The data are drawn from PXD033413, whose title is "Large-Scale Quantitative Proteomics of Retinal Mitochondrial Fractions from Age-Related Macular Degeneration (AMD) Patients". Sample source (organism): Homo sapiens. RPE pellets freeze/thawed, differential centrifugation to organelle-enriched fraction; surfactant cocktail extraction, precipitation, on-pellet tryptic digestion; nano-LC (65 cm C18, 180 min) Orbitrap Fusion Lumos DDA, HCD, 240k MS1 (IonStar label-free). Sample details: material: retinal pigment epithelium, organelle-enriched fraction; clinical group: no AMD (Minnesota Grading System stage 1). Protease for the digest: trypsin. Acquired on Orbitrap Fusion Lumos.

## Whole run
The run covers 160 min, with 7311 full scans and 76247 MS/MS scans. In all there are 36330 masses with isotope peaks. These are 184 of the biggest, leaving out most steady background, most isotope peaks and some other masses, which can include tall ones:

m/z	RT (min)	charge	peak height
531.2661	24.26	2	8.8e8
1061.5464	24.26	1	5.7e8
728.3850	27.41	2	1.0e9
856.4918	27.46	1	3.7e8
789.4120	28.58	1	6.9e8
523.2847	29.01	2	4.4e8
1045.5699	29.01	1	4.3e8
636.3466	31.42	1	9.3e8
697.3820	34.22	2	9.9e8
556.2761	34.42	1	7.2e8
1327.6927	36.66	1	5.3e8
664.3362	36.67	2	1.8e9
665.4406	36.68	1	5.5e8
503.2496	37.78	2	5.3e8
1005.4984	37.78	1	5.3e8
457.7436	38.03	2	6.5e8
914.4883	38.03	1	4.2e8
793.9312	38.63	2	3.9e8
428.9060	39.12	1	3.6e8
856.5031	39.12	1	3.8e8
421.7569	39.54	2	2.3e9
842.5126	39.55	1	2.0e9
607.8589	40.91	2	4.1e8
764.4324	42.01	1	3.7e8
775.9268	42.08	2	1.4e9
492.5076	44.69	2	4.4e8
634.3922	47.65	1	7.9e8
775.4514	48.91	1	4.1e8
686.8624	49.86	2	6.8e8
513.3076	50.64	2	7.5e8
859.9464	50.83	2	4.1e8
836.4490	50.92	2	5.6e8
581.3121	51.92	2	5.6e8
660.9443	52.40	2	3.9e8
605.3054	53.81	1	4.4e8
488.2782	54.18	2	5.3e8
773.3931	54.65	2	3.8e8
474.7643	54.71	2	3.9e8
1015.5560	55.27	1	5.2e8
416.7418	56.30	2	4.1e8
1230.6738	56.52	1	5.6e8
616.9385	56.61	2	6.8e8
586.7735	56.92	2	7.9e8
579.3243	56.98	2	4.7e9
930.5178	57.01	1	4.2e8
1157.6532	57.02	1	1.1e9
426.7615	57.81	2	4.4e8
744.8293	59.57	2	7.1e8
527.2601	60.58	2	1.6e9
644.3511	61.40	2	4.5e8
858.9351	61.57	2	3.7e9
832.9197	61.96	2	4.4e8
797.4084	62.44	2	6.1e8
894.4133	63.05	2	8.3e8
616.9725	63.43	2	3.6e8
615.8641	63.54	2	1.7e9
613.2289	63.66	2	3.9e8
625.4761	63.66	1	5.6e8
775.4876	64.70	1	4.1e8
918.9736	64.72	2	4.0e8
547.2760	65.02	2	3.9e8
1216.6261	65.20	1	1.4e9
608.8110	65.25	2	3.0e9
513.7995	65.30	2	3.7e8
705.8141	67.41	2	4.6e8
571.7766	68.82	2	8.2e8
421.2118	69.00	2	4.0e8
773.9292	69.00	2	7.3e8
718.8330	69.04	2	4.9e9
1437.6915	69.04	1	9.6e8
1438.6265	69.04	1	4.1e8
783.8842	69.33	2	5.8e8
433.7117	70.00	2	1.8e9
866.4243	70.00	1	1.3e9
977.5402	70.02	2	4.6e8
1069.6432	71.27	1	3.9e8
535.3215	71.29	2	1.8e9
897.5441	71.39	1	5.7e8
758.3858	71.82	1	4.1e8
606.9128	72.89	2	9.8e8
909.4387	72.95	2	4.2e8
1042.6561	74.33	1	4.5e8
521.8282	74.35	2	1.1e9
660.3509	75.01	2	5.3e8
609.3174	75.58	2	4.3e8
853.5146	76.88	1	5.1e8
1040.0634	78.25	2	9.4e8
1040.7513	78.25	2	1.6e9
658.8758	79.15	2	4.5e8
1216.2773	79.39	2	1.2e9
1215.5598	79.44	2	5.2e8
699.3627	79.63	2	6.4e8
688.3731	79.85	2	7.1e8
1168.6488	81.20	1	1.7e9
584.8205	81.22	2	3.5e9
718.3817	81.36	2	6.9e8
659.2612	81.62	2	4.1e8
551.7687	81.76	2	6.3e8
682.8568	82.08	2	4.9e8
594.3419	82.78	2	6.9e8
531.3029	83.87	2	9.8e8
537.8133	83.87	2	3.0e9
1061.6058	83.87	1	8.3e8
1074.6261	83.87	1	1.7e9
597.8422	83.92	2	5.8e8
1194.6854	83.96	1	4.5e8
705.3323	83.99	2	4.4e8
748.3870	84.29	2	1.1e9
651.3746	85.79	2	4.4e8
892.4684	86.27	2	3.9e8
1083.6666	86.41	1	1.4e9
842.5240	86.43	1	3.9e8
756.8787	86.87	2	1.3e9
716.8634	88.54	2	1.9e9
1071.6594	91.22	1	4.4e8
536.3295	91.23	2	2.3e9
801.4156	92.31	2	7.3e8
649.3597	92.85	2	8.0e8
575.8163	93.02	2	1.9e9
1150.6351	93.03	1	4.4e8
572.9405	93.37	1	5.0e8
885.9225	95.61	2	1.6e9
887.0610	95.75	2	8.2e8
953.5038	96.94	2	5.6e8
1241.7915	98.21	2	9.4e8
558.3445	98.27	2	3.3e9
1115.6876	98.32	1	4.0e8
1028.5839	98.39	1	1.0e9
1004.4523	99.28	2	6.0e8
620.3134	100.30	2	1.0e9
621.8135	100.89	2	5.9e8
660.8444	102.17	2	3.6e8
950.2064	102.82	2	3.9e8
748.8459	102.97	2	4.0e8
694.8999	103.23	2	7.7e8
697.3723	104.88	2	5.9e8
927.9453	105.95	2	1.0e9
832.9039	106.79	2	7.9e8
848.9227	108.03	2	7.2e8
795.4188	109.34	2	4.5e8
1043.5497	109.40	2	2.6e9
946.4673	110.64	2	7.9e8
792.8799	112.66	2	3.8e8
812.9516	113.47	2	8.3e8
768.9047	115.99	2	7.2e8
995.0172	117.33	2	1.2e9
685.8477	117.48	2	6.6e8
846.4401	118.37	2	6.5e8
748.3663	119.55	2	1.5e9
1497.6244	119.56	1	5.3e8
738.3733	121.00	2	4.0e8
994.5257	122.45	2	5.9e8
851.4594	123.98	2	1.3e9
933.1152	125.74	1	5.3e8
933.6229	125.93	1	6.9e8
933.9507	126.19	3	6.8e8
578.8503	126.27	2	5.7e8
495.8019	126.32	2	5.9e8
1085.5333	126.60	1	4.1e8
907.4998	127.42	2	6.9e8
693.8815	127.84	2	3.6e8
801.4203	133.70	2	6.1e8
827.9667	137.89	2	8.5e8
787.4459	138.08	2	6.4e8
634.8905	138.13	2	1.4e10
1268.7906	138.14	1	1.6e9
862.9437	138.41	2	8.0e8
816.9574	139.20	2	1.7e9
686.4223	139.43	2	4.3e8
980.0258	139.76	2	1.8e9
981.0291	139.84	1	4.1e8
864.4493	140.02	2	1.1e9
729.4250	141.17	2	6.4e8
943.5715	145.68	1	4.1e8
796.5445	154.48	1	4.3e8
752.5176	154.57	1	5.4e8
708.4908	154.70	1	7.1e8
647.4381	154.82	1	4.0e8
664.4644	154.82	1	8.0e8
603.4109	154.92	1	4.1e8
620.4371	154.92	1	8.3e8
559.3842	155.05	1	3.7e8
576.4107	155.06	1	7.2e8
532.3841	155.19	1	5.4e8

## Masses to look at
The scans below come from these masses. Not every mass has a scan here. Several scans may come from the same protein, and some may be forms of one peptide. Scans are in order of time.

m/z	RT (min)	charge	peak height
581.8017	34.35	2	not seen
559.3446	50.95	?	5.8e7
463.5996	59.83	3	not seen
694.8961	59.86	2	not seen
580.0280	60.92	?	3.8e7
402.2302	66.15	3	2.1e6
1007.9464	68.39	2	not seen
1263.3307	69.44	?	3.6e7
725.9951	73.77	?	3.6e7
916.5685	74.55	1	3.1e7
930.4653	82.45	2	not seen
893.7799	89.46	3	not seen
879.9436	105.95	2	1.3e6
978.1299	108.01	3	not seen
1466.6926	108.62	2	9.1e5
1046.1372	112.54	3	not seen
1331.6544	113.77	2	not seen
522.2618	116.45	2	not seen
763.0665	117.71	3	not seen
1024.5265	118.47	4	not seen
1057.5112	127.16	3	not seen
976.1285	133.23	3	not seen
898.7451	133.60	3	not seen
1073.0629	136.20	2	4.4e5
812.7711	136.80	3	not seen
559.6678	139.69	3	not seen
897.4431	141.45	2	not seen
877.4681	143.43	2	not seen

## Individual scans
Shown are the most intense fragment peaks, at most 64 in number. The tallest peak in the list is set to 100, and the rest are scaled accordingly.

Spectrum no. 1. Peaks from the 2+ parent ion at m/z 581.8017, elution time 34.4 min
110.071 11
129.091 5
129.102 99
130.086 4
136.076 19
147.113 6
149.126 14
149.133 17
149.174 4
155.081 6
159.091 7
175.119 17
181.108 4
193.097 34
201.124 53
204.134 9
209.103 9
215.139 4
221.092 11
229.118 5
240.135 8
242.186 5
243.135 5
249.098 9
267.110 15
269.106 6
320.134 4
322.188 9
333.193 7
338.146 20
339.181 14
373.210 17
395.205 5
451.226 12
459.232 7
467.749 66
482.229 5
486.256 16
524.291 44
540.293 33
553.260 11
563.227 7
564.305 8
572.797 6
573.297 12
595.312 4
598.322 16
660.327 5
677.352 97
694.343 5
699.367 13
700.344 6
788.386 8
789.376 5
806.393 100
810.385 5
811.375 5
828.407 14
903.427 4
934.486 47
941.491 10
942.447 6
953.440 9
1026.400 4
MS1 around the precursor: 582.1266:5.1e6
Shortlist:
1. DIKEHAFFR (almost certain, 99%)
From: Protein kinase C beta type (PRKCB, P05771)
Fragment assignments: 110.071 is imm(H), 175.119 is y1, 181.108 is int(HA-CO), 201.124 is a2, 209.103 is int(HA), 229.118 is b2, 242.186 is int(IK), 249.098 is int(EH-H2O), 267.110 is int(EH), 320.134 is int(EHA-H2O), 322.188 is y2, 338.146 is int(EHA), 339.181 is y5²⁺, 395.205 is int(KEH), 459.232 is y7-NH3²⁺, 467.749 is y7²⁺, 486.256 is b4, 524.291 is y8²⁺, 540.293 is y4, 572.797 is prec-H2O²⁺, 573.297 is prec-NH3²⁺, 660.327 is y5-NH3, 677.352 is y5, 788.386 is y6-H2O, 789.376 is y6-NH3, 806.393 is y6, 934.486 is y7

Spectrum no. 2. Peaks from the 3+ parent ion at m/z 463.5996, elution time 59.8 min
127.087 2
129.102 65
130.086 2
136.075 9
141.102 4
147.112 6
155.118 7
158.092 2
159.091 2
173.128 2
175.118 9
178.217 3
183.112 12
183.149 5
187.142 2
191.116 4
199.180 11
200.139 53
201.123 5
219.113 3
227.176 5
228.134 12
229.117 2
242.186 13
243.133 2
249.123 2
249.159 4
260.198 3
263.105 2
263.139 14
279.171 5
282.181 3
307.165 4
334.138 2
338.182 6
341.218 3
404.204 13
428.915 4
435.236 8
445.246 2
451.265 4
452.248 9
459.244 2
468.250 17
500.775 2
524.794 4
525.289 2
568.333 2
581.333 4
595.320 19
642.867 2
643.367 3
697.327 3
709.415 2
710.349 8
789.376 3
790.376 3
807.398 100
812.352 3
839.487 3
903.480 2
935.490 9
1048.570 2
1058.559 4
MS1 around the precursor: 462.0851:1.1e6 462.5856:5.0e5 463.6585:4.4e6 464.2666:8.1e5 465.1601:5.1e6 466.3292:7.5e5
Shortlist:
1. NLILKPDGSLYR (almost certain, 99%)
From: Regulator of G-protein signaling 9 (RGS9, O75916)
Fragment assignments: 136.075 is imm(Y), 158.092 is y1-NH3, 173.128 is int(SL-CO), 175.118 is y1, 183.112 is int(SL-H2O), 199.180 is int(LI-CO), 200.139 is a2, 201.123 is int(SL), 227.176 is int(LI), 228.134 is b2, 242.186 is int(LK), 338.182 is y2, 341.218 is b3, 404.204 is y7²⁺, 451.265 is y3, 459.244 is y8-H2O²⁺, 468.250 is y8²⁺, 524.794 is y9²⁺, 581.333 is y10²⁺, 595.320 is y5, 710.349 is y6, 790.376 is y7-NH3, 807.398 is y7, 935.490 is y8, 1048.570 is y9

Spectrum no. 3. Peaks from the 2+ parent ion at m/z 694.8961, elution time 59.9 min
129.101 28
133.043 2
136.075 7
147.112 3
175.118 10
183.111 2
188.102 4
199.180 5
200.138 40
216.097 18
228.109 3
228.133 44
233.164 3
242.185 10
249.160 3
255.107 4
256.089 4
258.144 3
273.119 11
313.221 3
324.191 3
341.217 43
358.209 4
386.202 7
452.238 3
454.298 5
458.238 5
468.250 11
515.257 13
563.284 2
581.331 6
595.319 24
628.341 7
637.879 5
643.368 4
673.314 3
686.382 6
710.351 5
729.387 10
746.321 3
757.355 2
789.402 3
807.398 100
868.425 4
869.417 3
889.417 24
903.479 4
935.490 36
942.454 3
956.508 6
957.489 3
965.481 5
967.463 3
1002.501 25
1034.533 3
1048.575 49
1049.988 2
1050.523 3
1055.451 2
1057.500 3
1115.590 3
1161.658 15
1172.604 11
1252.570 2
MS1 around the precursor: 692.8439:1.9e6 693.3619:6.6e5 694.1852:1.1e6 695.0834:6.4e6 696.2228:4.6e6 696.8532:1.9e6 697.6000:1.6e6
Same neutral mass as scan 2, in a different charge state and at about the same time. The peaks in common include that scan's y1, y5, y6, y7, y8, y8²⁺, y9 and y10²⁺.
Shortlist:
1. NLILKPDGSLYR (almost certain, 99%)
From: Regulator of G-protein signaling 9 (RGS9, O75916)
Fragment assignments: 136.075 is imm(Y), 175.118 is y1, 200.138 is a2, 228.133 is b2, 242.185 is int(LK), 258.144 is int(GSL), 313.221 is a3, 324.191 is b3-NH3, 341.217 is b3, 454.298 is b4, 468.250 is y8²⁺, 581.331 is y10²⁺, 595.319 is y5, 637.879 is y11²⁺, 686.382 is prec-NH3²⁺, 710.351 is y6, 807.398 is y7, 935.490 is y8, 1048.575 is y9, 1161.658 is y10

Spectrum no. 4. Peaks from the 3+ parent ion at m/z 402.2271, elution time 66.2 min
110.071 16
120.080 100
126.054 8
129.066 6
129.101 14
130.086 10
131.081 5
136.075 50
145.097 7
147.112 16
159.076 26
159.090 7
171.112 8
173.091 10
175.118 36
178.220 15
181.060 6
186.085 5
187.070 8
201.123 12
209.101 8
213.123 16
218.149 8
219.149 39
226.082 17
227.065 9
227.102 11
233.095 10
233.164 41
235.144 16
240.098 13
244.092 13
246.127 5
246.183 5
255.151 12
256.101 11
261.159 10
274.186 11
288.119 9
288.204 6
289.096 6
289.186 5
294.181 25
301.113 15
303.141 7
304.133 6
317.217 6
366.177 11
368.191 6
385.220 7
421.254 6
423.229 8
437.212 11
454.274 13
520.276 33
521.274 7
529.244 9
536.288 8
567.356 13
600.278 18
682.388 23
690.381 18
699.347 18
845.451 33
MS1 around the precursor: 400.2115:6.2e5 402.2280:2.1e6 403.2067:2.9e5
Shortlist:
1. LFVYDLHAVK (almost certain, 99%)
From: Ubiquitin-associated domain-containing protein 2 (UBAC2, Q8NBM4)
Fragment assignments: 110.071 is imm(H), 120.080 is imm(F), 129.101 is y1-H2O, 130.086 is y1-NH3, 136.075 is imm(Y), 147.112 is y1, 233.164 is a2, 246.183 is y2, 261.159 is b2, 317.217 is y3, 366.177 is int(DLH), 421.254 is int(LHAV), 423.229 is y7²⁺, 437.212 is int(DLHA), 454.274 is y4, 529.244 is int(YDLH), 567.356 is y5, 682.388 is y6, 845.451 is y7

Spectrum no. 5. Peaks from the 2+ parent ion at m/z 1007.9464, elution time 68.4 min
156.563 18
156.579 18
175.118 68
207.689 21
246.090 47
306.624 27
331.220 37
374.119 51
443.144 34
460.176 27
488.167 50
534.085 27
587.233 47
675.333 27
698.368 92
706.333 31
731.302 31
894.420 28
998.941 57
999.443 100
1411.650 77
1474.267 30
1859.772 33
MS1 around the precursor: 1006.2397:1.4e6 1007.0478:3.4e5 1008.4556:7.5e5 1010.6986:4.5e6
Shortlist:
1. C[+39.9949]VMNVPSLC[+57.0215]GTDHTERR (about even, 40%)
From: Protein kinase C beta type (PRKCB, P05771), if the peptide is right
Fragment assignments: 175.118 is y1, 246.090 is int(MN), 331.220 is y2, 374.119 is b3, 488.167 is b4, 587.233 is b5, 698.368 is y5, 706.333 is y12-NH3²⁺, 998.941 is prec-H2O²⁺, 999.443 is prec-NH3²⁺, 1411.650 is y12-NH3

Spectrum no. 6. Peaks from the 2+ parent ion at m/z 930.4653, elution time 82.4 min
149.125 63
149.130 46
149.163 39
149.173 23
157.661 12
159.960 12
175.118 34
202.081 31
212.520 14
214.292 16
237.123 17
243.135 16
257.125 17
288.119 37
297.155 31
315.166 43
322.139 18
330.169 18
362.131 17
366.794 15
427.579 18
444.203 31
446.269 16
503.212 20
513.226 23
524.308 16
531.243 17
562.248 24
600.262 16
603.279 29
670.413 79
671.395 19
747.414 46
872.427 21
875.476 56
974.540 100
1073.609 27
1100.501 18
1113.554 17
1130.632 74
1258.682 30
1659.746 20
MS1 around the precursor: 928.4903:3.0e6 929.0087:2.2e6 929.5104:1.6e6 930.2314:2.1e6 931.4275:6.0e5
Shortlist:
1. TADADQQGVVQGMITGIR (almost certain, 99%)
From: Hippocampus abundant transcript 1 protein (MFSD14A, Q96MC6)
Fragment assignments: 175.118 is y1, 288.119 is b3, 446.269 is y4, 747.414 is y7, 875.476 is y8, 974.540 is y9, 1073.609 is y10, 1130.632 is y11, 1258.682 is y12

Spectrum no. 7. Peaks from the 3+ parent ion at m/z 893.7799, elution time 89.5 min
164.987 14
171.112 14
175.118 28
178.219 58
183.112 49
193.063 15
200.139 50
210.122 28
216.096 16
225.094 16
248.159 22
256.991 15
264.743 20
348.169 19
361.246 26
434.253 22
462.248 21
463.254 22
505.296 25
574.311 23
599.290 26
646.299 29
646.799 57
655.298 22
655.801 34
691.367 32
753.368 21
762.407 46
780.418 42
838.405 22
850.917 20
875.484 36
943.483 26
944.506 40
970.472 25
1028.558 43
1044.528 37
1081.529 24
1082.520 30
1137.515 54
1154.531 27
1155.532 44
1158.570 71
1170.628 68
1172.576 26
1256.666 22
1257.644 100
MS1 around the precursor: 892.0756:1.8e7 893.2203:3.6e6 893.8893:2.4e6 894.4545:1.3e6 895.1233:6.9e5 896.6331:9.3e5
Shortlist:
1. QVMNTHFNSLHIVNTYGAFGSITK (highly likely, 90%)
From: Lipase maturation factor 1 (LMF1, Q96S06)
Fragment assignments: 200.139 is a2, 210.122 is b2-H2O, 216.096 is int(NT), 248.159 is y2, 361.246 is y3, 505.296 is y5, 646.299 is b11-H2O²⁺, 646.799 is b11-NH3²⁺, 655.298 is b11²⁺, 655.801 is b11²⁺+i, 762.407 is y8-H2O, 780.418 is y8, 943.483 is y9, 1044.528 is y10, 1154.531 is b10-H2O, 1158.570 is y11, 1257.644 is y12

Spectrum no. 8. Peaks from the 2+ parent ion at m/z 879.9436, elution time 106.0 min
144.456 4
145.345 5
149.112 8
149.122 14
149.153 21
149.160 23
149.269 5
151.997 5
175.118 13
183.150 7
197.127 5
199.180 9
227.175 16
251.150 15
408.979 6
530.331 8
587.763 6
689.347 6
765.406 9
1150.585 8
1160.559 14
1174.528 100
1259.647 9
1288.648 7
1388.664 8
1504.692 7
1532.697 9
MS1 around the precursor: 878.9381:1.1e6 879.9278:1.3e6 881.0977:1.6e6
Shortlist:
1. LLGSTIPLC[+57.0215]S[+27.9949]AQWER (less likely, 35%)
From: Carnitine O-palmitoyltransferase 1, liver isoform (CPT1A, P50416), if the peptide is right
Fragment assignments: 175.118 is y1, 199.180 is a2, 227.175 is b2, 587.763 is y9²⁺, 689.347 is y5, 1174.528 is y9, 1388.664 is y11, 1532.697 is y13

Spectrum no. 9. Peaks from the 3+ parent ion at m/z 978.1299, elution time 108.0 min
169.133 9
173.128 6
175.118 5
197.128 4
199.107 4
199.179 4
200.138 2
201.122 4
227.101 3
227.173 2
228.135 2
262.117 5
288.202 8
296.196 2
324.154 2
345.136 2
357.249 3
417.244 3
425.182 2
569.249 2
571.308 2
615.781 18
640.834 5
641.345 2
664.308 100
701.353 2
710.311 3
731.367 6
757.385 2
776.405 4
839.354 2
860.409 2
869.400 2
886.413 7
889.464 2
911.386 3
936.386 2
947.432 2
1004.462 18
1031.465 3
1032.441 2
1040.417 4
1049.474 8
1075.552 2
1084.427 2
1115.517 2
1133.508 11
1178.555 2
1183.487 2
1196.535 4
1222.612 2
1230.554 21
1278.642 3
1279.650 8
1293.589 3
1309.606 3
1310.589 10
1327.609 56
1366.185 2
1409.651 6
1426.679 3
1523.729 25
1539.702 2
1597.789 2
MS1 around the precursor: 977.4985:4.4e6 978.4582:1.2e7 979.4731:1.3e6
Shortlist:
1. LLSQEEGEYFNVPVPPEGSEANEELR (almost certain, 99%)
From: Protein kinase C beta type (PRKCB, P05771)
Fragment assignments: 169.133 is int(VP-CO), 173.128 is int(LS-CO), 175.118 is y1, 197.128 is int(VP), 199.107 is int(PE-CO), 199.179 is a2, 201.122 is int(LS), 227.101 is int(PE), 227.173 is b2, 262.117 is int(FN), 288.202 is y2, 296.196 is b3-H2O, 324.154 is int(PPE), 417.244 is y3, 425.182 is int(YFN), 571.308 is b5, 615.781 is y11²⁺, 664.308 is y12²⁺, 731.367 is y6, 860.409 is y7, 886.413 is b8, 947.432 is y8, 1004.462 is y9, 1031.465 is b9-H2O, 1032.441 is b9-NH3, 1049.474 is b9, 1133.508 is y10, 1196.535 is b10, 1230.554 is y11, 1309.606 is y12-H2O, 1310.589 is b11, 1327.609 is y12, 1409.651 is b12, 1426.679 is y13, 1523.729 is y14

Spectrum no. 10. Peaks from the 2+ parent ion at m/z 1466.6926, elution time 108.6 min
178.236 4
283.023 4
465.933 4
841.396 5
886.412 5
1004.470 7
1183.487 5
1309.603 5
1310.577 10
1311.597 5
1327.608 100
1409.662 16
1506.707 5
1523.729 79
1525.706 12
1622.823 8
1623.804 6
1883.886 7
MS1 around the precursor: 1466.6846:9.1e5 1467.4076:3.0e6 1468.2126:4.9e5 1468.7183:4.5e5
The same neutral mass as scan 9, at another charge. The peaks in common include that scan's b8, b11, b12, y9, y12 and y14.
Shortlist:
1. LLSQEEGEYFNVPVPPEGSEANEELR (highly likely, 90%)
From: Protein kinase C beta type (PRKCB, P05771)
Fragment assignments: 886.412 is b8, 1004.470 is y9, 1309.603 is y12-H2O, 1310.577 is b11, 1327.608 is y12, 1409.662 is b12, 1506.707 is b13, 1523.729 is y14, 1622.823 is y15, 1883.886 is y17

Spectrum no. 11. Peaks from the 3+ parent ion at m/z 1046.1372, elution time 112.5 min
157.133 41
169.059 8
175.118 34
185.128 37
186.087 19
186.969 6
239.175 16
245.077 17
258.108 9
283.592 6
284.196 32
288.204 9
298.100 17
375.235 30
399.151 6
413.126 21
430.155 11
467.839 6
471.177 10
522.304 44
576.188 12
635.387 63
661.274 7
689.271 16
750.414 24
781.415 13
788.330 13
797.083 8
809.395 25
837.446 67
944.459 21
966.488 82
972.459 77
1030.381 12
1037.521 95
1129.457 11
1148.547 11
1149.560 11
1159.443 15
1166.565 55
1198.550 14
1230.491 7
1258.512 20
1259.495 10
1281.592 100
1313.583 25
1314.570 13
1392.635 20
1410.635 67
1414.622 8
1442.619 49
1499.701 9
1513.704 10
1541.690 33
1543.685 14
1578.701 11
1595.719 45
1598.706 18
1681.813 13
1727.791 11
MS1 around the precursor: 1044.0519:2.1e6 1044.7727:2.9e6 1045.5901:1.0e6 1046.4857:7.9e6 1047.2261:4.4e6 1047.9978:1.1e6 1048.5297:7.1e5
Shortlist:
1. ALVLDC[+57.0215]HYPEDEVGQEDEAESDIFSIR (almost certain, 99%)
From: Complement component 1 Q subcomponent-binding protein, mitochondrial (C1QBP, Q07021)
Fragment assignments: 157.133 is a2, 175.118 is y1, 185.128 is b2, 186.087 is int(GQ), 245.077 is int(ED), 258.108 is int(QE), 284.196 is b3, 288.204 is y2, 375.235 is y3, 413.126 is int(DC[+57.0215]H), 430.155 is int(GQED), 522.304 is y4, 576.188 is int(DC[+57.0215]HY), 635.387 is y5, 750.414 is y6, 809.395 is b7, 837.446 is y7, 944.459 is a8, 966.488 is y8, 972.459 is b8, 1037.521 is y9, 1148.547 is y10-H2O, 1149.560 is y10-H2O+i, 1166.565 is y10, 1198.550 is b10, 1281.592 is y11, 1313.583 is b11, 1392.635 is y12-H2O, 1410.635 is y12, 1414.622 is a12, 1442.619 is b12, 1513.704 is a13, 1541.690 is b13, 1578.701 is y14-NH3, 1595.719 is y14, 1598.706 is b14

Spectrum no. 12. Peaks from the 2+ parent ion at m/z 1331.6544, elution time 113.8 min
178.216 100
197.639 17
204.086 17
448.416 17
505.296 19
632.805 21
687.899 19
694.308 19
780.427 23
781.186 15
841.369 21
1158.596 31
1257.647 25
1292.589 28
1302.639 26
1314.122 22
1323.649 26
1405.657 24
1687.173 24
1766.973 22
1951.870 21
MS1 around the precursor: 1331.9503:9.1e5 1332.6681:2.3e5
Compared with scan 7, this peptide measures about 17.02 Da lighter. Recurring here: that scan's y5, y8 and y12.
Shortlist:
1. [-17.0265]-QVMNTHFNSLHIVNTYGAFGSITK (highly likely, 90%)
From: Lipase maturation factor 1 (LMF1, Q96S06)
Fragment assignments: 505.296 is y5, 694.308 is b6, 780.427 is y8, 841.369 is b7, 1158.596 is y11, 1257.647 is y12, 1292.589 is b11, 1405.657 is b12

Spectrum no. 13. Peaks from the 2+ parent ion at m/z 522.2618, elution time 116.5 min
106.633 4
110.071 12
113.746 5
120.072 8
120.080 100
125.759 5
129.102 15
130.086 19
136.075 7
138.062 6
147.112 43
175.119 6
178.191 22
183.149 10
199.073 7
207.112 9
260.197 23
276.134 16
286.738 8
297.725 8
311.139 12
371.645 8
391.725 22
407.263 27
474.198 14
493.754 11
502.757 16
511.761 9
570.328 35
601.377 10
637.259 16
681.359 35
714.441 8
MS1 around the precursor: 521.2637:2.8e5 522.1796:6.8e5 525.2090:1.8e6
Shortlist:
1. [-17.0265]-QSFQYFLK (almost certain, 99%)
From: Regulator of G-protein signaling 9 (RGS9, O75916)
Fragment assignments: 120.080 is imm(F), 129.102 is y1-H2O, 130.086 is y1-NH3, 136.075 is imm(Y), 147.112 is y1, 199.073 is b2, 260.197 is y2, 276.134 is int(FQ), 311.139 is int(YF), 407.263 is y3, 474.198 is b4, 570.328 is y4, 637.259 is b5, 681.359 is y5-NH3

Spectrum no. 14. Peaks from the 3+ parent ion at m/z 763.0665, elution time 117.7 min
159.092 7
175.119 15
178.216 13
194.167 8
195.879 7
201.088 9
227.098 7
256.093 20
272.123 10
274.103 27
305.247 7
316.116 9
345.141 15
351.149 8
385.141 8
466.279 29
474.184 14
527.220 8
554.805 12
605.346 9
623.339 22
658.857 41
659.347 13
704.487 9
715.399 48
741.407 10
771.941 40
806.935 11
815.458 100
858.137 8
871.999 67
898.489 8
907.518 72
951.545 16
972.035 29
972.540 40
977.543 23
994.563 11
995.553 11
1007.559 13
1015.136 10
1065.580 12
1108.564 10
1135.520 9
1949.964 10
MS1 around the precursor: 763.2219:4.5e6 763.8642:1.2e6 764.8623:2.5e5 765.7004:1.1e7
Shortlist:
1. ASDAEALSLLAHNPFAGRPPPR (almost certain, 99%)
From: Lipase maturation factor 1 (LMF1, Q96S06)
Fragment assignments: 175.119 is y1, 201.088 is int(AE), 256.093 is b3-H2O, 272.123 is int(AEA), 274.103 is b3, 316.116 is int(DAE), 345.141 is b4, 466.279 is y4, 474.184 is b5, 554.805 is y10²⁺, 605.346 is y5-NH3, 623.339 is y11²⁺, 658.857 is y12²⁺, 715.399 is y13²⁺, 771.941 is y14²⁺, 806.935 is y15-NH3²⁺, 815.458 is y15²⁺, 871.999 is y16²⁺, 907.518 is y17²⁺, 972.035 is y18²⁺, 972.540 is y18²⁺+i, 977.543 is y9-NH3, 994.563 is y9, 1007.559 is y19²⁺

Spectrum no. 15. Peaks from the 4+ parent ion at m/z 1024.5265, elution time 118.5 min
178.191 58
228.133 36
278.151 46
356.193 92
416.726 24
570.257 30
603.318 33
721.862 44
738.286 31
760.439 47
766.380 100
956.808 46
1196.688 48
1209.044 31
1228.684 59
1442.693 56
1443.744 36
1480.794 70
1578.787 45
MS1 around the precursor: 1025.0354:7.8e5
Shortlist:
1. LNQIFEITIRPPPSPSGTITAAYGQPQNHSIPVYEMK (about even, 60%)
From: Protein EFR3 homolog B (EFR3B, Q9Y2G0), if the peptide is right
Fragment assignments: 228.133 is b2, 278.151 is y2, 356.193 is b3, 570.257 is y4, 721.862 is y12²⁺, 760.439 is b13²⁺, 766.380 is y6, 1228.684 is b10, 1442.693 is y12

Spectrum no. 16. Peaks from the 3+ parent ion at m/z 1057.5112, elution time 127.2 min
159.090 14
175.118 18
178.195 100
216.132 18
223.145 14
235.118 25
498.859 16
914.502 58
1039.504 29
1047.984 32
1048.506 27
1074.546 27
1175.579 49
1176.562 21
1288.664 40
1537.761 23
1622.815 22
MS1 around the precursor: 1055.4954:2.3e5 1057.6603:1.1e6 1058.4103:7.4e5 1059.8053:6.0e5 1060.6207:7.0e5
Shortlist: no confident match

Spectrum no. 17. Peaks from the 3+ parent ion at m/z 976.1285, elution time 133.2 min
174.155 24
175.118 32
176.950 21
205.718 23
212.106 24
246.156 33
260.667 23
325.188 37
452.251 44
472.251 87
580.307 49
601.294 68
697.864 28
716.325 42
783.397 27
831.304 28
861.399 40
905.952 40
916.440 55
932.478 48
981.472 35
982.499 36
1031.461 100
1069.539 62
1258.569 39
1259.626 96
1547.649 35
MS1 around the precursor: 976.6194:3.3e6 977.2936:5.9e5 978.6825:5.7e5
Shortlist:
1. YPNKYESVIATLC[+57.0215]ENLDSLDEPEAR (highly likely, 90%)
From: AP-1 complex subunit beta-1 (AP1B1, Q10567)
Fragment assignments: 175.118 is y1, 246.156 is y2, 472.251 is y4, 601.294 is y5, 716.325 is y6, 916.440 is y8, 981.472 is b8, 1031.461 is y9, 1258.569 is y11, 1547.649 is y13

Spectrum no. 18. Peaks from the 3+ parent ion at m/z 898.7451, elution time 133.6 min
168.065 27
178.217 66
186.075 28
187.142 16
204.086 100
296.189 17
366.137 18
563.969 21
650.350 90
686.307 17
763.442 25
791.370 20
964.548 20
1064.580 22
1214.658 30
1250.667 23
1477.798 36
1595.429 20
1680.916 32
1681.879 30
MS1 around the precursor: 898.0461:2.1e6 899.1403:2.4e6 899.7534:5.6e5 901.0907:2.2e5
Shortlist:
1. LN[+1216.4229]WTSLLPASFTK (highly likely, 90%)
From: Neutral cholesterol ester hydrolase 1 (NCEH1, Q6PIU2)
Fragment assignments: 168.065 is oxonium HexNAc-2H2O, 186.075 is oxonium HexNAc-H2O, 204.086 is oxonium HexNAc, 366.137 is oxonium HexHexNAc, 650.350 is y6, 763.442 is y7, 1064.580 is y10, 1250.667 is y11, 1477.798 is Y0, 1680.916 is Y1

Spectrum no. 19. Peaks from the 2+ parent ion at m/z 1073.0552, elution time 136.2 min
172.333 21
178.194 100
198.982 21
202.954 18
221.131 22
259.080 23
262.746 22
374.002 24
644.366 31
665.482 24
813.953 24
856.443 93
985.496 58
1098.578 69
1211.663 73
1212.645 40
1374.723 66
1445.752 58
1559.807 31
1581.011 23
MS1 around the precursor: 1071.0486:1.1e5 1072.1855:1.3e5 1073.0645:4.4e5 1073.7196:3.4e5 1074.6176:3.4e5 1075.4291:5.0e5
Shortlist:
1. VEGAETLAYLIEPDVELQR (highly likely, 90%)
From: Armadillo repeat-containing protein 8 (ARMC8, Q8IUR7)
Fragment assignments: 644.366 is y5, 856.443 is y7, 985.496 is y8, 1098.578 is y9, 1211.663 is y10, 1374.723 is y11, 1445.752 is y12

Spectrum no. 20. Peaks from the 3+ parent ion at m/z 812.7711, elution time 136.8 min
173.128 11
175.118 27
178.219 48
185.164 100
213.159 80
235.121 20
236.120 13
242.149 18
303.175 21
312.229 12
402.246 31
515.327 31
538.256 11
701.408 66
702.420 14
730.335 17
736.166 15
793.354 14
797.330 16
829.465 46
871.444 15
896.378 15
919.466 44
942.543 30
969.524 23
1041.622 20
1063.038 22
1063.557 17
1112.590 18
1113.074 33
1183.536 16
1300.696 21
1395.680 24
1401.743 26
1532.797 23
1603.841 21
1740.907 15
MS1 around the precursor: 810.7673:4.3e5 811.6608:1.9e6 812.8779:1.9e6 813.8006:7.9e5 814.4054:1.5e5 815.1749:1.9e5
Shortlist:
1. VLVTSVPHAMTGSDVLQWIVQR (almost certain, 99%)
From: Regulator of G-protein signaling 9 (RGS9, O75916)
Fragment assignments: 175.118 is y1, 185.164 is a2, 213.159 is b2, 242.149 is int(LQ), 303.175 is y2, 312.229 is b3, 402.246 is y3, 515.327 is y4, 701.408 is y5, 829.465 is y6, 919.466 is y16²⁺, 942.543 is y7, 1041.622 is y8, 1063.038 is y19²⁺, 1112.590 is y20²⁺, 1300.696 is y11, 1395.680 is b14, 1401.743 is y12, 1532.797 is y13, 1603.841 is y14, 1740.907 is y15

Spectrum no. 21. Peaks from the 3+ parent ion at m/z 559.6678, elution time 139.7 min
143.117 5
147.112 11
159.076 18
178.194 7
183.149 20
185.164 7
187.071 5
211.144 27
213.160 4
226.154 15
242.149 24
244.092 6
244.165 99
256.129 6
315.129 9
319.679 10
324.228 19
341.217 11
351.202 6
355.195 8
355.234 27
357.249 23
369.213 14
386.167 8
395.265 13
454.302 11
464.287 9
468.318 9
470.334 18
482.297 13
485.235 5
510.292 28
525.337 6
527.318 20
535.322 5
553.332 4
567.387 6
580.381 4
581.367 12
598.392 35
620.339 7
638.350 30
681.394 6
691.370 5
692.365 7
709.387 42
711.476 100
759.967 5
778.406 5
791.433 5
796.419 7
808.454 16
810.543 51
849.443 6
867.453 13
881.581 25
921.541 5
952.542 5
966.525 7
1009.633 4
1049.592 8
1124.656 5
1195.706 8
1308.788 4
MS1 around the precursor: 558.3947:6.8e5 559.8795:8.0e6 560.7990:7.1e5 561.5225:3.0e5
Shortlist:
1. SAPLIADQAVLQLLPK (almost certain, 99%)
From: Neutral cholesterol ester hydrolase 1 (NCEH1, Q6PIU2)
Fragment assignments: 147.112 is y1, 159.076 is b2, 183.149 is int(PL-CO), 185.164 is int(VL-CO), 187.071 is int(AD), 211.144 is int(PL), 213.160 is int(VL), 226.154 is y2-H2O, 242.149 is int(LQ), 244.092 is int(DQ), 244.165 is y2, 256.129 is b3, 315.129 is int(ADQ), 324.228 is int(PLI), 341.217 is a4, 351.202 is b4-H2O, 355.234 is int(LQL), 357.249 is y3, 369.213 is b4, 386.167 is int(ADQA), 395.265 is int(APLI), 454.302 is a5, 464.287 is b5-H2O, 468.318 is int(LQLL), 470.334 is y4, 482.297 is b5, 510.292 is int(PLIAD), 525.337 is a6, 535.322 is b6-H2O, 553.332 is b6, 581.367 is y5-NH3, 598.392 is y5, 638.350 is int(PLIADQ), 711.476 is y6, 759.967 is y14²⁺, 778.406 is b8-H2O, 796.419 is b8, 810.543 is y7, 849.443 is b9-H2O, 867.453 is b9, 881.581 is y8, 966.525 is b10, 1009.633 is y9, 1124.656 is y10, 1195.706 is y11, 1308.788 is y12

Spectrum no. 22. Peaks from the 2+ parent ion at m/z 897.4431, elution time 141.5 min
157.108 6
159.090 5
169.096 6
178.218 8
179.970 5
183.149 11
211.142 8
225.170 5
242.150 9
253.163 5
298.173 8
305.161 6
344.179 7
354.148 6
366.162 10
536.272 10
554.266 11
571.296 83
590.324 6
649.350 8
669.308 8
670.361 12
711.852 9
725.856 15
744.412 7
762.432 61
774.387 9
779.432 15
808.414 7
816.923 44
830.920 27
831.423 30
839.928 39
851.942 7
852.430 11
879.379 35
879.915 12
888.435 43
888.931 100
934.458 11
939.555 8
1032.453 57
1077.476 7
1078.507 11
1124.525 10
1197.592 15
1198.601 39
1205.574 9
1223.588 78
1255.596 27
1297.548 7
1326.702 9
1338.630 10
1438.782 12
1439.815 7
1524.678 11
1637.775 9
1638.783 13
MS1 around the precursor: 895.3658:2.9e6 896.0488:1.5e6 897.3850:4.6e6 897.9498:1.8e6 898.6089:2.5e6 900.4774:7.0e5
Shortlist: unassigned

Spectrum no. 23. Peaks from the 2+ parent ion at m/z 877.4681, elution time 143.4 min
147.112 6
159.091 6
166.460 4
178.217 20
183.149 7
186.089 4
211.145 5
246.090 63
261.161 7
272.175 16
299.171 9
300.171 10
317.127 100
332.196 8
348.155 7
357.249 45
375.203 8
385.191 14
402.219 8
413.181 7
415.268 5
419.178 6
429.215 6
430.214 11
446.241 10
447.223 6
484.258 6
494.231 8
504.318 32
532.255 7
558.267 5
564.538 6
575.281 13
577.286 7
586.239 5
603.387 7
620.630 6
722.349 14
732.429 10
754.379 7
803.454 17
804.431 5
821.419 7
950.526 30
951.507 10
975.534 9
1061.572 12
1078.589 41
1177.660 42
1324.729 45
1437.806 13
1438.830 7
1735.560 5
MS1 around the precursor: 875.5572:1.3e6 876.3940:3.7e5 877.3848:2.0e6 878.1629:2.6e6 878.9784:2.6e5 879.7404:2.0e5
Shortlist:
1. MNALFVQFAEVFPLK (almost certain, 99%)
From: Transmembrane protein 35B (TMEM35B, Q8NCS4)
Fragment assignments: 147.112 is y1, 183.149 is int(PL-CO), 186.089 is int(NA), 211.145 is int(PL), 246.090 is b2, 261.161 is int(LF), 299.171 is int(NAL), 317.127 is b3, 332.196 is int(ALF), 348.155 is int(FAE), 357.249 is y3, 375.203 is int(FVQ), 402.219 is a4, 413.181 is b4-NH3, 430.214 is b4, 446.241 is int(NALF), 447.223 is int(FAEV), 504.318 is y4, 577.286 is b5, 603.387 is y5, 732.429 is y6, 950.526 is y8, 1061.572 is y9-NH3, 1078.589 is y9, 1177.660 is y10, 1324.729 is y11, 1437.806 is y12

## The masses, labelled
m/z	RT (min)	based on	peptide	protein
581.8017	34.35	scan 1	DIKEHAFFR	PRKCB
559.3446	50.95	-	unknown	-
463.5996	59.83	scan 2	NLILKPDGSLYR	RGS9
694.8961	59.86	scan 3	NLILKPDGSLYR	RGS9
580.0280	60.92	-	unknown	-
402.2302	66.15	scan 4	LFVYDLHAVK	UBAC2
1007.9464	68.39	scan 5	C[+39.9949]VMNVPSLC[+57.0215]GTDHTERR (only a guess)	PRKCB, if the peptide is right
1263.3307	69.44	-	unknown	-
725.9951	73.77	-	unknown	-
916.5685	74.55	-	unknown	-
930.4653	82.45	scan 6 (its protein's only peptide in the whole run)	TADADQQGVVQGMITGIR	MFSD14A (rests on one peptide)
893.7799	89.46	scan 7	QVMNTHFNSLHIVNTYGAFGSITK	LMF1
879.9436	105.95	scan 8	LLGSTIPLC[+57.0215]S[+27.9949]AQWER (only a guess)	CPT1A, if the peptide is right
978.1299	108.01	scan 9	LLSQEEGEYFNVPVPPEGSEANEELR	PRKCB
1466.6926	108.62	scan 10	LLSQEEGEYFNVPVPPEGSEANEELR	PRKCB
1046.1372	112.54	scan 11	ALVLDC[+57.0215]HYPEDEVGQEDEAESDIFSIR	C1QBP
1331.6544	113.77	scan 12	[-17.0265]-QVMNTHFNSLHIVNTYGAFGSITK	LMF1
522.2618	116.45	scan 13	[-17.0265]-QSFQYFLK	RGS9
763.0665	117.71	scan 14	ASDAEALSLLAHNPFAGRPPPR	LMF1
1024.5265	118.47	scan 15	LNQIFEITIRPPPSPSGTITAAYGQPQNHSIPVYEMK (uncertain)	EFR3B, if the peptide is right
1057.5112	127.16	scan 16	unknown	-
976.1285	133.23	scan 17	YPNKYESVIATLC[+57.0215]ENLDSLDEPEAR	AP1B1
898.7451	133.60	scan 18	LN[+1216.4229]WTSLLPASFTK	NCEH1
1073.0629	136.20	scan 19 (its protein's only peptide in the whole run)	VEGAETLAYLIEPDVELQR	ARMC8 (rests on one peptide)
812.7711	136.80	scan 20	VLVTSVPHAMTGSDVLQWIVQR	RGS9
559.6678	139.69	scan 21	SAPLIADQAVLQLLPK	NCEH1
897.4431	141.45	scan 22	unknown	-
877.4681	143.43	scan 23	MNALFVQFAEVFPLK	TMEM35B

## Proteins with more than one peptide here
- Scans 1, 9 and 10: 2 peptides of Protein kinase C beta type (PRKCB, P05771). These scans cover residues 277-302 and 593-601 of its 671 residues. Scan 5 may belong here too.
- Scans 2, 3, 13 and 20: 3 peptides of Regulator of G-protein signaling 9 (RGS9, O75916). These scans cover residues 41-62, 91-102 and 314-321 of its 674 residues.
- Scans 7, 12 and 14: 2 peptides of Lipase maturation factor 1 (LMF1, Q96S06). These scans cover residues 391-414 and 489-510 of its 567 residues.
- Scans 18 and 21: 2 peptides of Neutral cholesterol ester hydrolase 1 (NCEH1, Q6PIU2). These scans cover residues 286-298 and 324-339 of its 408 residues.